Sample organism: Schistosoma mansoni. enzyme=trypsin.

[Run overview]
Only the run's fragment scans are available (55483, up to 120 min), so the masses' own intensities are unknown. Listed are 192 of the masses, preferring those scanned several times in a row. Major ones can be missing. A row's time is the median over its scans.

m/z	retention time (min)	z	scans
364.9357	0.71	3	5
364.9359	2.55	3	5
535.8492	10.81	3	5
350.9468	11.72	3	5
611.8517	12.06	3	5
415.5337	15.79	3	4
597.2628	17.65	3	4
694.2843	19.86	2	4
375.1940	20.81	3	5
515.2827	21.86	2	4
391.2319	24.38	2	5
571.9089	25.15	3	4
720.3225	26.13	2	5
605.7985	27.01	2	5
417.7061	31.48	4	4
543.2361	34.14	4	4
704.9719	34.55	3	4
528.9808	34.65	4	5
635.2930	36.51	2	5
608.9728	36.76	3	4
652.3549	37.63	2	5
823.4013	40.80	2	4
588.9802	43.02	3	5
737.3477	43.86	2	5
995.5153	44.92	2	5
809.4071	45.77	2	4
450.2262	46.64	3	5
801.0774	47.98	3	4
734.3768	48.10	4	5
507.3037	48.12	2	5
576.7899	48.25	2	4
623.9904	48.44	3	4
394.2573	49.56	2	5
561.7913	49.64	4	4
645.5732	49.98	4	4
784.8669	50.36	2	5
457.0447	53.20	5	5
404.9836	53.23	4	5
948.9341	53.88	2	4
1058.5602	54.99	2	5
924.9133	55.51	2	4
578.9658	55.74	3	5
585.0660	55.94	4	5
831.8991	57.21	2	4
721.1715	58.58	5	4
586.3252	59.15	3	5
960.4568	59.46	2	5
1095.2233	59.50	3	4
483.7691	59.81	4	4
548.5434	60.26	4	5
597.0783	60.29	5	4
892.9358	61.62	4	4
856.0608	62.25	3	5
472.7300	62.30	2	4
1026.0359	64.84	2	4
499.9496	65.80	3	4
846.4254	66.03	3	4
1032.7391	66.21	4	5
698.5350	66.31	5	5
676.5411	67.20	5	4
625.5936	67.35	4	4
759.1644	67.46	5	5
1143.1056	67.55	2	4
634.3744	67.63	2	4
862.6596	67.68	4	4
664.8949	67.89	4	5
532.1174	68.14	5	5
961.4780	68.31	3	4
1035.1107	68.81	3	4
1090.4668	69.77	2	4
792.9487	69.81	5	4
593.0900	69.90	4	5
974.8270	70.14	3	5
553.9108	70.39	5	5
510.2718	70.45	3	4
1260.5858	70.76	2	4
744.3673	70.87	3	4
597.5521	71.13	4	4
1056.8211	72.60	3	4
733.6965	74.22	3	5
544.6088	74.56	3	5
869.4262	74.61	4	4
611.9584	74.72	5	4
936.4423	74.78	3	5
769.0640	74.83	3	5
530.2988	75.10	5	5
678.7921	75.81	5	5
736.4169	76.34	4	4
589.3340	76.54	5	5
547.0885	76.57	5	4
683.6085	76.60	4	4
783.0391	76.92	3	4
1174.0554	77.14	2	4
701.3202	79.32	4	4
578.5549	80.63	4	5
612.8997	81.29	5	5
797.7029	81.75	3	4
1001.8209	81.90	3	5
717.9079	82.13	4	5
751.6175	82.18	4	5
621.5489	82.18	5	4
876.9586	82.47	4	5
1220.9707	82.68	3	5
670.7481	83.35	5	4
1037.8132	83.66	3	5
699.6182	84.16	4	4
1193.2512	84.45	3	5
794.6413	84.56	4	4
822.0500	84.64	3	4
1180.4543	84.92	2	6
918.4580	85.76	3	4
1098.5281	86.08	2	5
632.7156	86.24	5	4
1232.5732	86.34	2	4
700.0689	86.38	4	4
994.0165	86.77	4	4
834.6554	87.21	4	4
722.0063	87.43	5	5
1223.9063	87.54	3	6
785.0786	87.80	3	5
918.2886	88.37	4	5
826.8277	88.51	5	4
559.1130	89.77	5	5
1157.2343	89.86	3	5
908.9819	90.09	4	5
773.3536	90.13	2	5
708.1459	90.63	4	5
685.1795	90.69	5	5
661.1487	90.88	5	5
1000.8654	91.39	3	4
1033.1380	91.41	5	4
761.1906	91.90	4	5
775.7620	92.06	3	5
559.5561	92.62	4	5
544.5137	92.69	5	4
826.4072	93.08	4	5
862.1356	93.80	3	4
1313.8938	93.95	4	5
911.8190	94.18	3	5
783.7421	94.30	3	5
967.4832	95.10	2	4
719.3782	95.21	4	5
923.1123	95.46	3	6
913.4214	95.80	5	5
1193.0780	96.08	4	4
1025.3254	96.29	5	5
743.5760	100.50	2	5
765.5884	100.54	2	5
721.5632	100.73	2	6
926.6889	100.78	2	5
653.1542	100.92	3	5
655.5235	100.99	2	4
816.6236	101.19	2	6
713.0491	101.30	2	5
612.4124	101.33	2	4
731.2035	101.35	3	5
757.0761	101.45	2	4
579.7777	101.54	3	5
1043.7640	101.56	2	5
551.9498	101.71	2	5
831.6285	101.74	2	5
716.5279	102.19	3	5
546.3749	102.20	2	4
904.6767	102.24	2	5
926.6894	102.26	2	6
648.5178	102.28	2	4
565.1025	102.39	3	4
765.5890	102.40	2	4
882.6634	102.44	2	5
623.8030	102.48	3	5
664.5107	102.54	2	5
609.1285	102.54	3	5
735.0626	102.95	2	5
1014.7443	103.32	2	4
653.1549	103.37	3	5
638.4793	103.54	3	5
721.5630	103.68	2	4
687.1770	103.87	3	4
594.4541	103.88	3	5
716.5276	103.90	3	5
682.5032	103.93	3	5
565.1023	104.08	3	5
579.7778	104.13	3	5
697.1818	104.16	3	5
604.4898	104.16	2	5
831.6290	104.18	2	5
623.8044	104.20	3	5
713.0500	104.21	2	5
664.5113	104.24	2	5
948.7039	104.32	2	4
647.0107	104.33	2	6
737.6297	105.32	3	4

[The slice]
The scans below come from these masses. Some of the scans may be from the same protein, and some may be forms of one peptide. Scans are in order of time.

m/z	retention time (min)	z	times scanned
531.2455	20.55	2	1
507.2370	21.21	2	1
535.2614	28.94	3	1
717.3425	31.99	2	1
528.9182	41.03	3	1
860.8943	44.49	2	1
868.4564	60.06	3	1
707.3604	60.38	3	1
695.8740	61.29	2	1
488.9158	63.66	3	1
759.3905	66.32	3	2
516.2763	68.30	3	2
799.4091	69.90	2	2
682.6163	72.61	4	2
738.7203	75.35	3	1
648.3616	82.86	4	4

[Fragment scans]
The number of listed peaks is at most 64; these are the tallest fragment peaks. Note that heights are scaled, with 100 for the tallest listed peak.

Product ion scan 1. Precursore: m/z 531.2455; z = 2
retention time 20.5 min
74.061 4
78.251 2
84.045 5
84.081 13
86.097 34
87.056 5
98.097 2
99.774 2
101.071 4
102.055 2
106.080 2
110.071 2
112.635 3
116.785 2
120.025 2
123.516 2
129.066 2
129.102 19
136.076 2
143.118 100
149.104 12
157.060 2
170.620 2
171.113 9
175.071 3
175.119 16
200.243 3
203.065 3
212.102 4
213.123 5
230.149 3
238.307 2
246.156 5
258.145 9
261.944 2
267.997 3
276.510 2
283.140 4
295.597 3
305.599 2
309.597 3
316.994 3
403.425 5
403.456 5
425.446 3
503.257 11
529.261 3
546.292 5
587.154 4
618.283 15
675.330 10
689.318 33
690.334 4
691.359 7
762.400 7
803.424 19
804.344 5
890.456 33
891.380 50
Fragment annotation: 175.119 y1 | 246.156 y2 | 503.257 y4 | 618.283 y5 | 689.318 y6 | 804.344 y7 | 891.380 y8 | 171.113 b2 | 258.145 b3 | 143.118 a2 | 230.149 a3 | 175.071 int SD-CO | 203.065 int SD | 84.045 Imm-E-H2O | 86.097 Imm-L/I | 101.071 Imm-Q | 102.055 Imm-E
Peptide: GISDADQEAR
Confidence: confident, 99%
From: Putative clasp2 protein (A0A5K4EUM0)

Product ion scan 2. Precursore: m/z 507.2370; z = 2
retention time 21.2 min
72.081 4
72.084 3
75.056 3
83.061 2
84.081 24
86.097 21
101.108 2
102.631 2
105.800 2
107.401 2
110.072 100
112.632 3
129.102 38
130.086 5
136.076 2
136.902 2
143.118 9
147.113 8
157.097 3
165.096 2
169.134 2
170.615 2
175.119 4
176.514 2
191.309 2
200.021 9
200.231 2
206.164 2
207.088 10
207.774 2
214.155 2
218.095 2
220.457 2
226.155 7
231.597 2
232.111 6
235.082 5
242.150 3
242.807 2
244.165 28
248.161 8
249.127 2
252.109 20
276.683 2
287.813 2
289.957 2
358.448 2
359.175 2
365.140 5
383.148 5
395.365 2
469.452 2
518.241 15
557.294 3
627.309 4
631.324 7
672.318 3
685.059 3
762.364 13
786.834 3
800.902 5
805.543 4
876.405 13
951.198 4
Fragment annotation: 147.113 y1 | 244.165 y2 | 518.241 y5 | 631.324 y6 | 762.364 y7 | 876.405 y8 | 252.109 b2 | 383.148 b3 | 129.102 y1-H2O | 130.086 y1-NH3 | 226.155 y2-H2O | 235.082 b2-NH3 | 365.140 b3-H2O | 359.175 int NML | 84.081 Imm-K-NH3 | 86.097 Imm-L/I | 101.108 Imm-K | 110.072 Imm-H
Peptide: HNMLGGC[+57.0215]PK
Confidence: confident, 99%
From: Glutathione S-transferase class-mu 26 kDa isozyme (Smp_102070, P35661)

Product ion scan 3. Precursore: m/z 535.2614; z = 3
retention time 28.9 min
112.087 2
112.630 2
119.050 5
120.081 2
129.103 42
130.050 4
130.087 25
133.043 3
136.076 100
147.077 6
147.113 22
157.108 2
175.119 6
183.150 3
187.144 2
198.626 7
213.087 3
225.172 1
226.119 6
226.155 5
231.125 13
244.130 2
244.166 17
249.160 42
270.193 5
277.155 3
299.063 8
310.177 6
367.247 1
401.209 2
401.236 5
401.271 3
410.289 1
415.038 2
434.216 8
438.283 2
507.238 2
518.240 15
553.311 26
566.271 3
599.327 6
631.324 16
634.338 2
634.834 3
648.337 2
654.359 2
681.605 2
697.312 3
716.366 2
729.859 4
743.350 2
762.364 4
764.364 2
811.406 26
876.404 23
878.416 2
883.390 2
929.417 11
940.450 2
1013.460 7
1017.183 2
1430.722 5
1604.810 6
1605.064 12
Against scan 2, the neutral mass is about 590.30 Da heavier. Recurring here: scan 2's y1, y2, y5, y6, y7 and y8.
Fragment annotation: 147.113 y1 | 244.166 y2 | 518.240 y5 | 631.324 y6 | 762.364 y7 | 876.404 y8 | 1013.460 y9 | 507.238 y9(2+) | 277.155 b2 | 129.103 y1-H2O | 130.087 y1-NH3 | 226.155 y2-H2O | 249.160 a2 | 244.130 int DK | 133.043 Imm-C(cam) | 136.076 Imm-Y
Peptide: YIADKHNMLGGC[+57.0215]PK
Confidence: confident, 99%
From: Glutathione S-transferase class-mu 26 kDa isozyme (Smp_102070, P35661)
Likely co-fragmented peptide: RLPADTC[+57.0215]DRPLYK, 3+, precursor 535.61. Ions: 270.193 b2 | 310.177 y2 | 367.247 b3 | 438.283 b4 | 553.311 b5 | 654.359 b6 | 929.417 b8

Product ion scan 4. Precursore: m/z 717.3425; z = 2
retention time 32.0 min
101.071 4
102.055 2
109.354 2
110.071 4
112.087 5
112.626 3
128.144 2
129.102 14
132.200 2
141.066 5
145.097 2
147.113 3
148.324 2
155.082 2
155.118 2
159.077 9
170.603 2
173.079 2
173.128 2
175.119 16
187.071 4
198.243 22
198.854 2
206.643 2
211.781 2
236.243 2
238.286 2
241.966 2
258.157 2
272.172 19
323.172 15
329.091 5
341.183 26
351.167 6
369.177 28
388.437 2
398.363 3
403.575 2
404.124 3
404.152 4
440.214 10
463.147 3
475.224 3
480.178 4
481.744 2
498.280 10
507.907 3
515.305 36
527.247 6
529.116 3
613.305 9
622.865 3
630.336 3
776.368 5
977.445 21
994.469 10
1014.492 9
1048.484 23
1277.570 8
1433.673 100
Fragment annotation: 175.119 y1 | 272.172 y2 | 515.305 y4 | 630.336 y5 | 994.469 y8 | 369.177 b4 | 440.214 b5 | 527.247 b6 | 498.280 y4-NH3 | 613.305 y5-NH3 | 776.368 y6-NH3 | 977.445 y8-NH3 | 1048.484 y9-NH3 | 351.167 b4-H2O | 141.066 a2 | 341.183 a4 | 1433.673 p | 159.077 int AS | 101.071 Imm-Q | 112.087 Imm-R-NH3
Peptide: [-17.0265]-QGSIASNYDSRPR
Confidence: confident, 99%
From: Putative clasp2 protein (A0A5K4EUM0)

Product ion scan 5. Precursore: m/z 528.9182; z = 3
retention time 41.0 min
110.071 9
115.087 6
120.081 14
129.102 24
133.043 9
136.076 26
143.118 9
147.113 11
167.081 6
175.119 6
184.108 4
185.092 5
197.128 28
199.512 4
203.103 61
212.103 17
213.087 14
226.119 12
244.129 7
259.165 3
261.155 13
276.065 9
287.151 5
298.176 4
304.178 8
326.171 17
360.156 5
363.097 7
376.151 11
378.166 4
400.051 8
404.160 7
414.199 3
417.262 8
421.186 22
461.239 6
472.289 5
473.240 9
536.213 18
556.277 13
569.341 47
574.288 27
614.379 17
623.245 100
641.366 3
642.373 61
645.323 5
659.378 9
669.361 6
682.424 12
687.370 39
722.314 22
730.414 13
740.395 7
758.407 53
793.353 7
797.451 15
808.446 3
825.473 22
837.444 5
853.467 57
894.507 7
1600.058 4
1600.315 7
Fragment annotation: 147.113 y1 | 793.353 y7 | 574.288 b5 | 645.323 b6 | 129.102 y1-H2O | 556.277 b5-H2O | 120.081 Imm-F | 133.043 Imm-C(cam)
Peptide: LEMISAFNLSDC[+57.0215]GK
Confidence: tentative, 40%
Other contenders: other [tentative, 60%]
From: Prolyl endopeptidase (A0A5K4F119), if the peptide is right

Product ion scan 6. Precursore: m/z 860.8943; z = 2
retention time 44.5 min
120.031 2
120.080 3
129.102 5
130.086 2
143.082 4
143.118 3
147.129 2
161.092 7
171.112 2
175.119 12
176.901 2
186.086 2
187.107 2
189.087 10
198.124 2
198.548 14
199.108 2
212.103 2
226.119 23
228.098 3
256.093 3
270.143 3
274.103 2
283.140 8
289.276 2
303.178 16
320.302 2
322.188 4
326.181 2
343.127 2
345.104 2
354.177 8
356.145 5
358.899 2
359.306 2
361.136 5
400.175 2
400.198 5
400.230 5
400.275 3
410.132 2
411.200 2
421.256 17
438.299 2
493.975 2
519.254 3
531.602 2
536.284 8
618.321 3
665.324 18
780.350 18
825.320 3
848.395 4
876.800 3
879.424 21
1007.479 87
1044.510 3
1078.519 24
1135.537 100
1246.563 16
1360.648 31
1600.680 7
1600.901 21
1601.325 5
Fragment annotation: 175.119 y1 | 322.188 y2 | 421.256 y3 | 536.284 y4 | 665.324 y5 | 780.350 y6 | 879.424 y7 | 1007.479 y9 | 1078.519 y10 | 1135.537 y11 | 1360.648 y13 | 189.087 b2 | 361.136 b4 | 519.254 y4-NH3 | 1246.563 y12-NH3 | 228.098 b3-H2O | 343.127 b4-H2O | 161.092 a2 | 143.118 int AV-CO | 171.112 int AV | 186.086 int QG | 198.124 int PQ-CO | 226.119 int PQ | 256.093 int TGD-H2O | 274.103 int TGD | 283.140 int PQG | 354.177 int PQGA | 411.200 int PQGAG | 120.080 Imm-F
Peptide: STGDPQGAGAVDEDVFR
Confidence: confident, 99%
From: Putative clasp2 protein (A0A5K4EUM0)

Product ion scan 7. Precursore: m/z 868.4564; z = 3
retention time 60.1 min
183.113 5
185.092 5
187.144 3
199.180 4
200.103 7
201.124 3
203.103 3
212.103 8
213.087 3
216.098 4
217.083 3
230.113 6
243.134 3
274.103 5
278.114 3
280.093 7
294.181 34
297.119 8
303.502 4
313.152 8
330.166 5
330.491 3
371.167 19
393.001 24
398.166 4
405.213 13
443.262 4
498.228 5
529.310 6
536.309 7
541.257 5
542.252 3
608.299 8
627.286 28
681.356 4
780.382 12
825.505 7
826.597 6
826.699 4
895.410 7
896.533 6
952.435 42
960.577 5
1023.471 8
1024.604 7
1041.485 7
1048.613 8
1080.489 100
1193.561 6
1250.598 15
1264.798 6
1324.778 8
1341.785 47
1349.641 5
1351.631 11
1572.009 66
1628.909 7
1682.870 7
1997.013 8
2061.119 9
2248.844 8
Fragment annotation: 608.299 y6 | 780.382 y8 | 895.410 y9 | 952.435 y10 | 1023.471 y11 | 1080.489 y12 | 1193.561 y13 | 1250.598 y14 | 825.505 b7 | 896.533 b8 | 1024.604 b10 | 199.180 a2 | 200.103 int AAG | 274.103 int SEG | 330.166 int LSE
Peptide: LIEKDLIAAGLSEGIGAGDTATTGSSR
Confidence: fairly confident, 90%
From: Putative clasp2 protein (A0A5K4EUM0)

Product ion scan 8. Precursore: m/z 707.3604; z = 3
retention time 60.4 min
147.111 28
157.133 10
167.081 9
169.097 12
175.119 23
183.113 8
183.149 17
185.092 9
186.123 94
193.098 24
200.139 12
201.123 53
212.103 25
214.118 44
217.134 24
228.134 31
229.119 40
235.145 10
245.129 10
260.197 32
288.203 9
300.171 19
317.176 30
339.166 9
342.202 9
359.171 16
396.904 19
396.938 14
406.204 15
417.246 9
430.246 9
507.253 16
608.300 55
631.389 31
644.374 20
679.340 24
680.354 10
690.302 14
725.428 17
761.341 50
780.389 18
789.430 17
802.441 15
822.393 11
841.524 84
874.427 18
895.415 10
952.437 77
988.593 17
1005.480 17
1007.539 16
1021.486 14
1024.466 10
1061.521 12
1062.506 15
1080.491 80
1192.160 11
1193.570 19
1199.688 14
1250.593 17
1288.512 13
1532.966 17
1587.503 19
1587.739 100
Compared with scan 7, this peptide measures about 483.29 Da lighter. Shared peaks include that scan's y6, y8, y9, y10, y12, y13 and y14.
Fragment annotation: 175.119 y1 | 406.204 y4 | 507.253 y5 | 608.300 y6 | 679.340 y7 | 780.389 y8 | 895.415 y9 | 952.437 y10 | 1080.491 y12 | 1193.570 y13 | 1250.593 y14 | 229.119 b2 | 342.202 b3 | 201.123 a2 | 228.134 int GIG
Peptide: DLIAAGLSEGIGAGDTATTGSSR
Confidence: fairly confident, 90%
From: Putative clasp2 protein (A0A5K4EUM0)

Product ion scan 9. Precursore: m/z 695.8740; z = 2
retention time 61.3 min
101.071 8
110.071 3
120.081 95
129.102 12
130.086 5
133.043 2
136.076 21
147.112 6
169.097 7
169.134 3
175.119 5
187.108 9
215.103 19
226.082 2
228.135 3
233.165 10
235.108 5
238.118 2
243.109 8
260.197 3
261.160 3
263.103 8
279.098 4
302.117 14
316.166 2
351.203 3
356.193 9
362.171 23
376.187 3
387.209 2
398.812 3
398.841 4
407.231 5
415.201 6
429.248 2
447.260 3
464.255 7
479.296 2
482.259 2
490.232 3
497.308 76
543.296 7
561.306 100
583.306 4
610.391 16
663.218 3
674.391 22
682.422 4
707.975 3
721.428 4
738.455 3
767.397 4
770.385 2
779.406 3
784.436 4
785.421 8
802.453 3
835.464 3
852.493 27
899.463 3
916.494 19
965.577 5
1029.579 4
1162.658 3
Fragment annotation: 147.112 y1 | 260.197 y2 | 407.231 y3 | 464.255 y4 | 561.306 y5 | 674.391 y6 | 802.453 y7 | 916.494 y8 | 1029.579 y9 | 215.103 b2 | 362.171 b3 | 129.102 y1-H2O | 130.086 y1-NH3 | 497.308 y5-CH4SO | 610.391 y6-CH4SO | 738.455 y7-CH4SO | 785.421 y7-NH3 | 852.493 y8-CH4SO | 899.463 y8-NH3 | 965.577 y9-CH4SO | 187.108 a2 | 228.135 int LN | 233.165 int FL-CO | 235.108 int DF-CO | 243.109 int NQ | 261.160 int FL | 263.103 int DF | 302.117 int PGM[+15.9949] | 356.193 int LNQ | 376.187 int DFL | 415.201 int LPGM[+15.9949] | 490.232 int DFLN | 101.071 Imm-Q | 120.081 Imm-F
Peptide: VDFLNQLPGM[+15.9949]LK
Confidence: confident, 99%
From: Glutathione S-transferase class-mu 26 kDa isozyme (Smp_102070, P35661)

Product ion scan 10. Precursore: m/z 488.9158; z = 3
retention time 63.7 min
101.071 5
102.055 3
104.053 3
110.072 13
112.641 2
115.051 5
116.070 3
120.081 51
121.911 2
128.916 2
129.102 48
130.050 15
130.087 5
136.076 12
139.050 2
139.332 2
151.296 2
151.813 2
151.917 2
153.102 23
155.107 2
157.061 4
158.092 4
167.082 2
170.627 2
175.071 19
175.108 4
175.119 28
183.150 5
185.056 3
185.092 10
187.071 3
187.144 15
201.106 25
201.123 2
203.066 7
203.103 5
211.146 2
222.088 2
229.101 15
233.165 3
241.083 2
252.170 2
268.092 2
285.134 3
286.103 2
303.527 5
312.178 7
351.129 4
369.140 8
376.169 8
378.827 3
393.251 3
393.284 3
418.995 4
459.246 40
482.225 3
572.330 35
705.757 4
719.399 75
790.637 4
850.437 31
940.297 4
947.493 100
Fragment annotation: 175.119 y1 | 312.178 y2 | 459.246 y3 | 572.330 y4 | 719.399 y5 | 850.437 y6 | 947.493 y7 | 203.066 b2 | 158.092 y1-NH3 | 185.056 b2-H2O | 286.103 b3-H2O | 175.071 a2 | 175.108 int TT-CO | 183.150 int IP-CO | 185.092 int TT-H2O | 201.106 int PM-CO | 203.103 int TT | 211.146 int IP | 229.101 int PM | 285.134 int FH | 376.169 int PMF | 104.053 Imm-M | 110.072 Imm-H | 120.081 Imm-F
Peptide: DSTTIPMFIFHR
Confidence: confident, 99%
From: Prolyl endopeptidase (A0A5K4F119)

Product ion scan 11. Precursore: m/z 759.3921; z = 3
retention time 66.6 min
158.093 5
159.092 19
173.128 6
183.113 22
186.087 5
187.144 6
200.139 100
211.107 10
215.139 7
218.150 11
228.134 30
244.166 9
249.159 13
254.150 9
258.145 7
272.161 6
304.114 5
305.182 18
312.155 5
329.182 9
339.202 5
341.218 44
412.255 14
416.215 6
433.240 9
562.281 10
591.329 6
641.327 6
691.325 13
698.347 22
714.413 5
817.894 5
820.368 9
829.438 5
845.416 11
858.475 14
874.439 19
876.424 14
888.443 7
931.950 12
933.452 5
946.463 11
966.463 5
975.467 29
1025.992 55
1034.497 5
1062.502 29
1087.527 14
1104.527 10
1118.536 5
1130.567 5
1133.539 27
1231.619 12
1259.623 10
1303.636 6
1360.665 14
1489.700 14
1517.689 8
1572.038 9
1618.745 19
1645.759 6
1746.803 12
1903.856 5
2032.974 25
Fragment annotation: 244.166 y2 | 341.218 y3 | 412.255 y4 | 641.327 y7 | 698.347 y8 | 845.416 y9 | 946.463 y10 | 1104.527 y12 | 591.329 b4 | 2032.974 b19 | 249.159 a2 | 339.202 int PLQ | 159.092 Imm-W
Peptide: YIKWPLQGWSATFGGGDAPPK
Confidence: fairly confident, 90%
From: Glutathione S-transferase class-mu 26 kDa isozyme (Smp_102070, P35661)
Likely co-fragmented peptide: NLTSDLDSLRETLEEEQSAK, 3+, precursor 760.04. Ions: 218.150 y2 | 228.134 b2 | 305.182 y3 | 329.182 b3 | 416.215 b4 | 433.240 y4 | 562.281 y5 | 691.325 y6 | 820.368 y7 | 933.452 y8 | 1034.497 y9

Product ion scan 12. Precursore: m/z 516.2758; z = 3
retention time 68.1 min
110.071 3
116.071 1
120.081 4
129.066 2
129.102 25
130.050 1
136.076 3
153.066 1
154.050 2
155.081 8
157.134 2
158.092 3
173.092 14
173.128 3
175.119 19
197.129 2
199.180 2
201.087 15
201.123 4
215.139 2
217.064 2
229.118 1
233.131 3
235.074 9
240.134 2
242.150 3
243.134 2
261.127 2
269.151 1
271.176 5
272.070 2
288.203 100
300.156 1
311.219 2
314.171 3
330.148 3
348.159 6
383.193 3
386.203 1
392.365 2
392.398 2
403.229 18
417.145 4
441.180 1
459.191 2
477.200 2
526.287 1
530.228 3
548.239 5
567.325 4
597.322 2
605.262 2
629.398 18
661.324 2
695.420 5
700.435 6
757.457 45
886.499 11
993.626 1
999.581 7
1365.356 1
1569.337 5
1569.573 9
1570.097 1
Fragment annotation: 175.119 y1 | 288.203 y2 | 403.229 y3 | 629.398 y5 | 700.435 y6 | 757.457 y7 | 886.499 y8 | 999.581 y9 | 201.087 b2 | 314.171 b3 | 548.239 b5 | 661.324 b6 | 158.092 y1-NH3 | 271.176 y2-NH3 | 386.203 y3-NH3 | 383.193 b4-H2O | 530.228 b5-H2O | 597.322 b6-CH4SO | 173.092 a2 | 129.066 int GA | 173.128 int IS-CO | 201.123 int IS | 215.139 int EI-CO | 217.064 int SM[+15.9949]-H2O | 229.118 int LD | 233.131 int M[+15.9949]L-CO | 235.074 int SM[+15.9949] | 242.150 int GAI | 243.134 int EI | 261.127 int M[+15.9949]L | 300.156 int LEG | 330.148 int ISM[+15.9949]-H2O | 348.159 int ISM[+15.9949] | 477.200 int EISM[+15.9949]
Peptide: AEISM[+15.9949]LEGAILDIR
Confidence: confident, 99%
From: Glutathione S-transferase class-mu 26 kDa isozyme (Smp_102070, P35661)

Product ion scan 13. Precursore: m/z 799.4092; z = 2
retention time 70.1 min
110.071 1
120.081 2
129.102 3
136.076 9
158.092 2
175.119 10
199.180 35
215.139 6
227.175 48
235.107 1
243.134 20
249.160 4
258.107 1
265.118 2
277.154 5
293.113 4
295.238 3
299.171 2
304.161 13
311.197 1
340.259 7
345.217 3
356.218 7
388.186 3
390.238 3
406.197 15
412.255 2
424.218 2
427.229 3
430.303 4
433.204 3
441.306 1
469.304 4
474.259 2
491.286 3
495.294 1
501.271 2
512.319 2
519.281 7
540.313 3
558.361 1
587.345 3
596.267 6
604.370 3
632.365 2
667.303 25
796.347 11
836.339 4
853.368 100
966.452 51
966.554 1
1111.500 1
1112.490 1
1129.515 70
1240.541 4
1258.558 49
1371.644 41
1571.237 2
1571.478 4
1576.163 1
Fragment annotation: 175.119 y1 | 304.161 y2 | 433.204 y3 | 596.267 y4 | 667.303 y5 | 796.347 y6 | 853.368 y7 | 966.452 y8 | 1129.515 y9 | 1258.558 y10 | 1371.644 y11 | 227.175 b2 | 340.259 b3 | 469.304 b4 | 632.365 b5 | 158.092 y1-NH3 | 836.339 y7-NH3 | 1111.500 y9-H2O | 1112.490 y9-NH3 | 1240.541 y10-H2O | 199.180 a2 | 441.306 a4 | 604.370 a5 | 215.139 int LE-CO | 235.107 int AY | 243.134 int LE | 249.160 int YL-CO | 258.107 int GEA | 265.118 int EY-CO | 277.154 int YL | 293.113 int EY | 356.218 int LLE | 388.186 int LEY-H2O | 406.197 int LEY | 519.281 int LLEY | 136.076 Imm-Y
Peptide: LLLEYLGEAYEER
Confidence: confident, 99%
From: Glutathione S-transferase class-mu 26 kDa isozyme (Smp_102070, P35661)

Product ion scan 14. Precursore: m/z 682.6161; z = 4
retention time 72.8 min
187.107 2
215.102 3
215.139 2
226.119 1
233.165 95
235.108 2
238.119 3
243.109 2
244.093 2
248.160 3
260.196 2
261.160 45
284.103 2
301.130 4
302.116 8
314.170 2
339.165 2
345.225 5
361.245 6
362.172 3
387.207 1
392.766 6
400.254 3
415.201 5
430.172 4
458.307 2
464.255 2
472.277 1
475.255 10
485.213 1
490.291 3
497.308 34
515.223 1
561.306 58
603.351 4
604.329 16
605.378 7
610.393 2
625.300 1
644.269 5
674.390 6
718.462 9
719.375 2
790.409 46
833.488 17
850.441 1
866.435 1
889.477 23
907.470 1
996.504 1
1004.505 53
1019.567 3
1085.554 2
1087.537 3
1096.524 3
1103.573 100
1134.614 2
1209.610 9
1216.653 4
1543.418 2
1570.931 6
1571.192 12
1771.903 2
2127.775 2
Against scan 9, the neutral mass is about 1336.70 Da heavier. Recurring here: scan 9's y2, y4, y5 and y6.
Fragment annotation: 260.196 y2 | 464.255 y4 | 561.306 y5 | 674.390 y6 | 719.375 b6 | 866.435 b7 | 1096.524 b9 | 1209.610 b10 | 400.254 y4-CH4SO | 497.308 y5-CH4SO | 610.393 y6-CH4SO
Peptide: IAYNKEFETLKVDFLNQLPGM[+15.9949]LK
Confidence: fairly confident, 90%
From: Glutathione S-transferase class-mu 26 kDa isozyme (Smp_102070, P35661)

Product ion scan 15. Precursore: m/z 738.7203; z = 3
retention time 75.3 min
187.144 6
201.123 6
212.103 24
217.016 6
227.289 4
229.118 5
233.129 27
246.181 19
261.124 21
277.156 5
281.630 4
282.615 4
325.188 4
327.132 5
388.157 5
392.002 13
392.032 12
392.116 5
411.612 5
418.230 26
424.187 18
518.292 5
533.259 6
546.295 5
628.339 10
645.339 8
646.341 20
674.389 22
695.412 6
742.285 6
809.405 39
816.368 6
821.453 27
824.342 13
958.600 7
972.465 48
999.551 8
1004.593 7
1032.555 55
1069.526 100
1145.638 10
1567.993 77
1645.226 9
Fragment annotation: 246.181 y2 | 418.230 y4 | 533.259 y5 | 646.341 y6 | 809.405 y7 | 972.465 y8 | 1069.526 y9 | 674.389 b6 | 821.453 b7 | 1032.555 b9 | 1145.638 b10 | 628.339 y6-H2O | 201.123 int LD-CO | 212.103 int PN | 229.118 int LD | 233.129 int PY-CO | 261.124 int PY | 277.156 int YI | 325.188 int PNL | 327.132 int YY | 424.187 int PYY
Peptide: FKLGLDFPNLPYYIDGDVK
Confidence: confident, 99%
From: Glutathione S-transferase class-mu 26 kDa isozyme (Smp_102070, P35661)

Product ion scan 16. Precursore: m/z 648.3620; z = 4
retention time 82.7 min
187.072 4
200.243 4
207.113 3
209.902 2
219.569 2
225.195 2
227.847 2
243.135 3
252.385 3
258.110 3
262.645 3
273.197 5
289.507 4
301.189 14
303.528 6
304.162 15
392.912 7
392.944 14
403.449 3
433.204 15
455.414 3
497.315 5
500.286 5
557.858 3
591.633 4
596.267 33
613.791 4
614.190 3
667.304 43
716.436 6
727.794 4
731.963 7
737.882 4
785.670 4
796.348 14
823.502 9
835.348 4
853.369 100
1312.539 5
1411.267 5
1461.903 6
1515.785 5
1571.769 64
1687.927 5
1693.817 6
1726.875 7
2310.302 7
Compared with scan 13, this peptide measures about 992.62 Da heavier. Recurring here: that scan's y2, y3, y4, y5, y6 and y7. Moved by the same mass: scan 13's b4 to 1461.903 (b13 here).
Fragment annotation: 304.162 y2 | 433.204 y3 | 596.267 y4 | 667.304 y5 | 796.348 y6 | 853.369 y7 | 497.315 b9(2+) | 1461.903 b13 | 187.072 int GE | 243.135 int LE | 258.110 int GEA
Peptide: IKGLVQPTRLLLEYLGEAYEER
Confidence: fairly confident, 90%
From: Glutathione S-transferase class-mu 26 kDa isozyme (Smp_102070, P35661)

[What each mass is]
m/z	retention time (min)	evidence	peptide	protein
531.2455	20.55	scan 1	GISDADQEAR	Putative clasp2 protein (A0A5K4EUM0)
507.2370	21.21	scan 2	HNMLGGC[+57.0215]PK	Smp_102070
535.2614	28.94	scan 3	YIADKHNMLGGC[+57.0215]PK	Smp_102070
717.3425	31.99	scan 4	[-17.0265]-QGSIASNYDSRPR	Putative clasp2 protein (A0A5K4EUM0)
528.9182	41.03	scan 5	LEMISAFNLSDC[+57.0215]GK (only a guess)	Prolyl endopeptidase (A0A5K4F119), if the peptide is right
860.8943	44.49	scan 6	STGDPQGAGAVDEDVFR	Putative clasp2 protein (A0A5K4EUM0)
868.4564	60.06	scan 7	LIEKDLIAAGLSEGIGAGDTATTGSSR	Putative clasp2 protein (A0A5K4EUM0)
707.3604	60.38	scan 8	DLIAAGLSEGIGAGDTATTGSSR	Putative clasp2 protein (A0A5K4EUM0)
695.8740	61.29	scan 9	VDFLNQLPGM[+15.9949]LK	Smp_102070
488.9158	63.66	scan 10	DSTTIPMFIFHR	Prolyl endopeptidase (A0A5K4F119)
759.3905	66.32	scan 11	YIKWPLQGWSATFGGGDAPPK	Smp_102070
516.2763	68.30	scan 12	AEISM[+15.9949]LEGAILDIR	Smp_102070
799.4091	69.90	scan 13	LLLEYLGEAYEER	Smp_102070
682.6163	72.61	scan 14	IAYNKEFETLKVDFLNQLPGM[+15.9949]LK	Smp_102070
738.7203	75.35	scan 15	FKLGLDFPNLPYYIDGDVK	Smp_102070
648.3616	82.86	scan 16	IKGLVQPTRLLLEYLGEAYEER	Smp_102070

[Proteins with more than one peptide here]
- Scans 1, 4, 6, 7 and 8: 5 peptides of Putative clasp2 protein (A0A5K4EUM0). These scans cover residues 31-47, 238-247, 279-305 and 358-370 of its 1265 residues.
- Scans 2, 3, 9, 11, 12, 13, 14, 15 and 16: 9 peptides of Glutathione S-transferase class-mu 26 kDa isozyme (Smp_102070, P35661). These scans cover residues 10-31, 46-64, 74-87, 90-103, 109-131 and 175-195 of its 195 residues.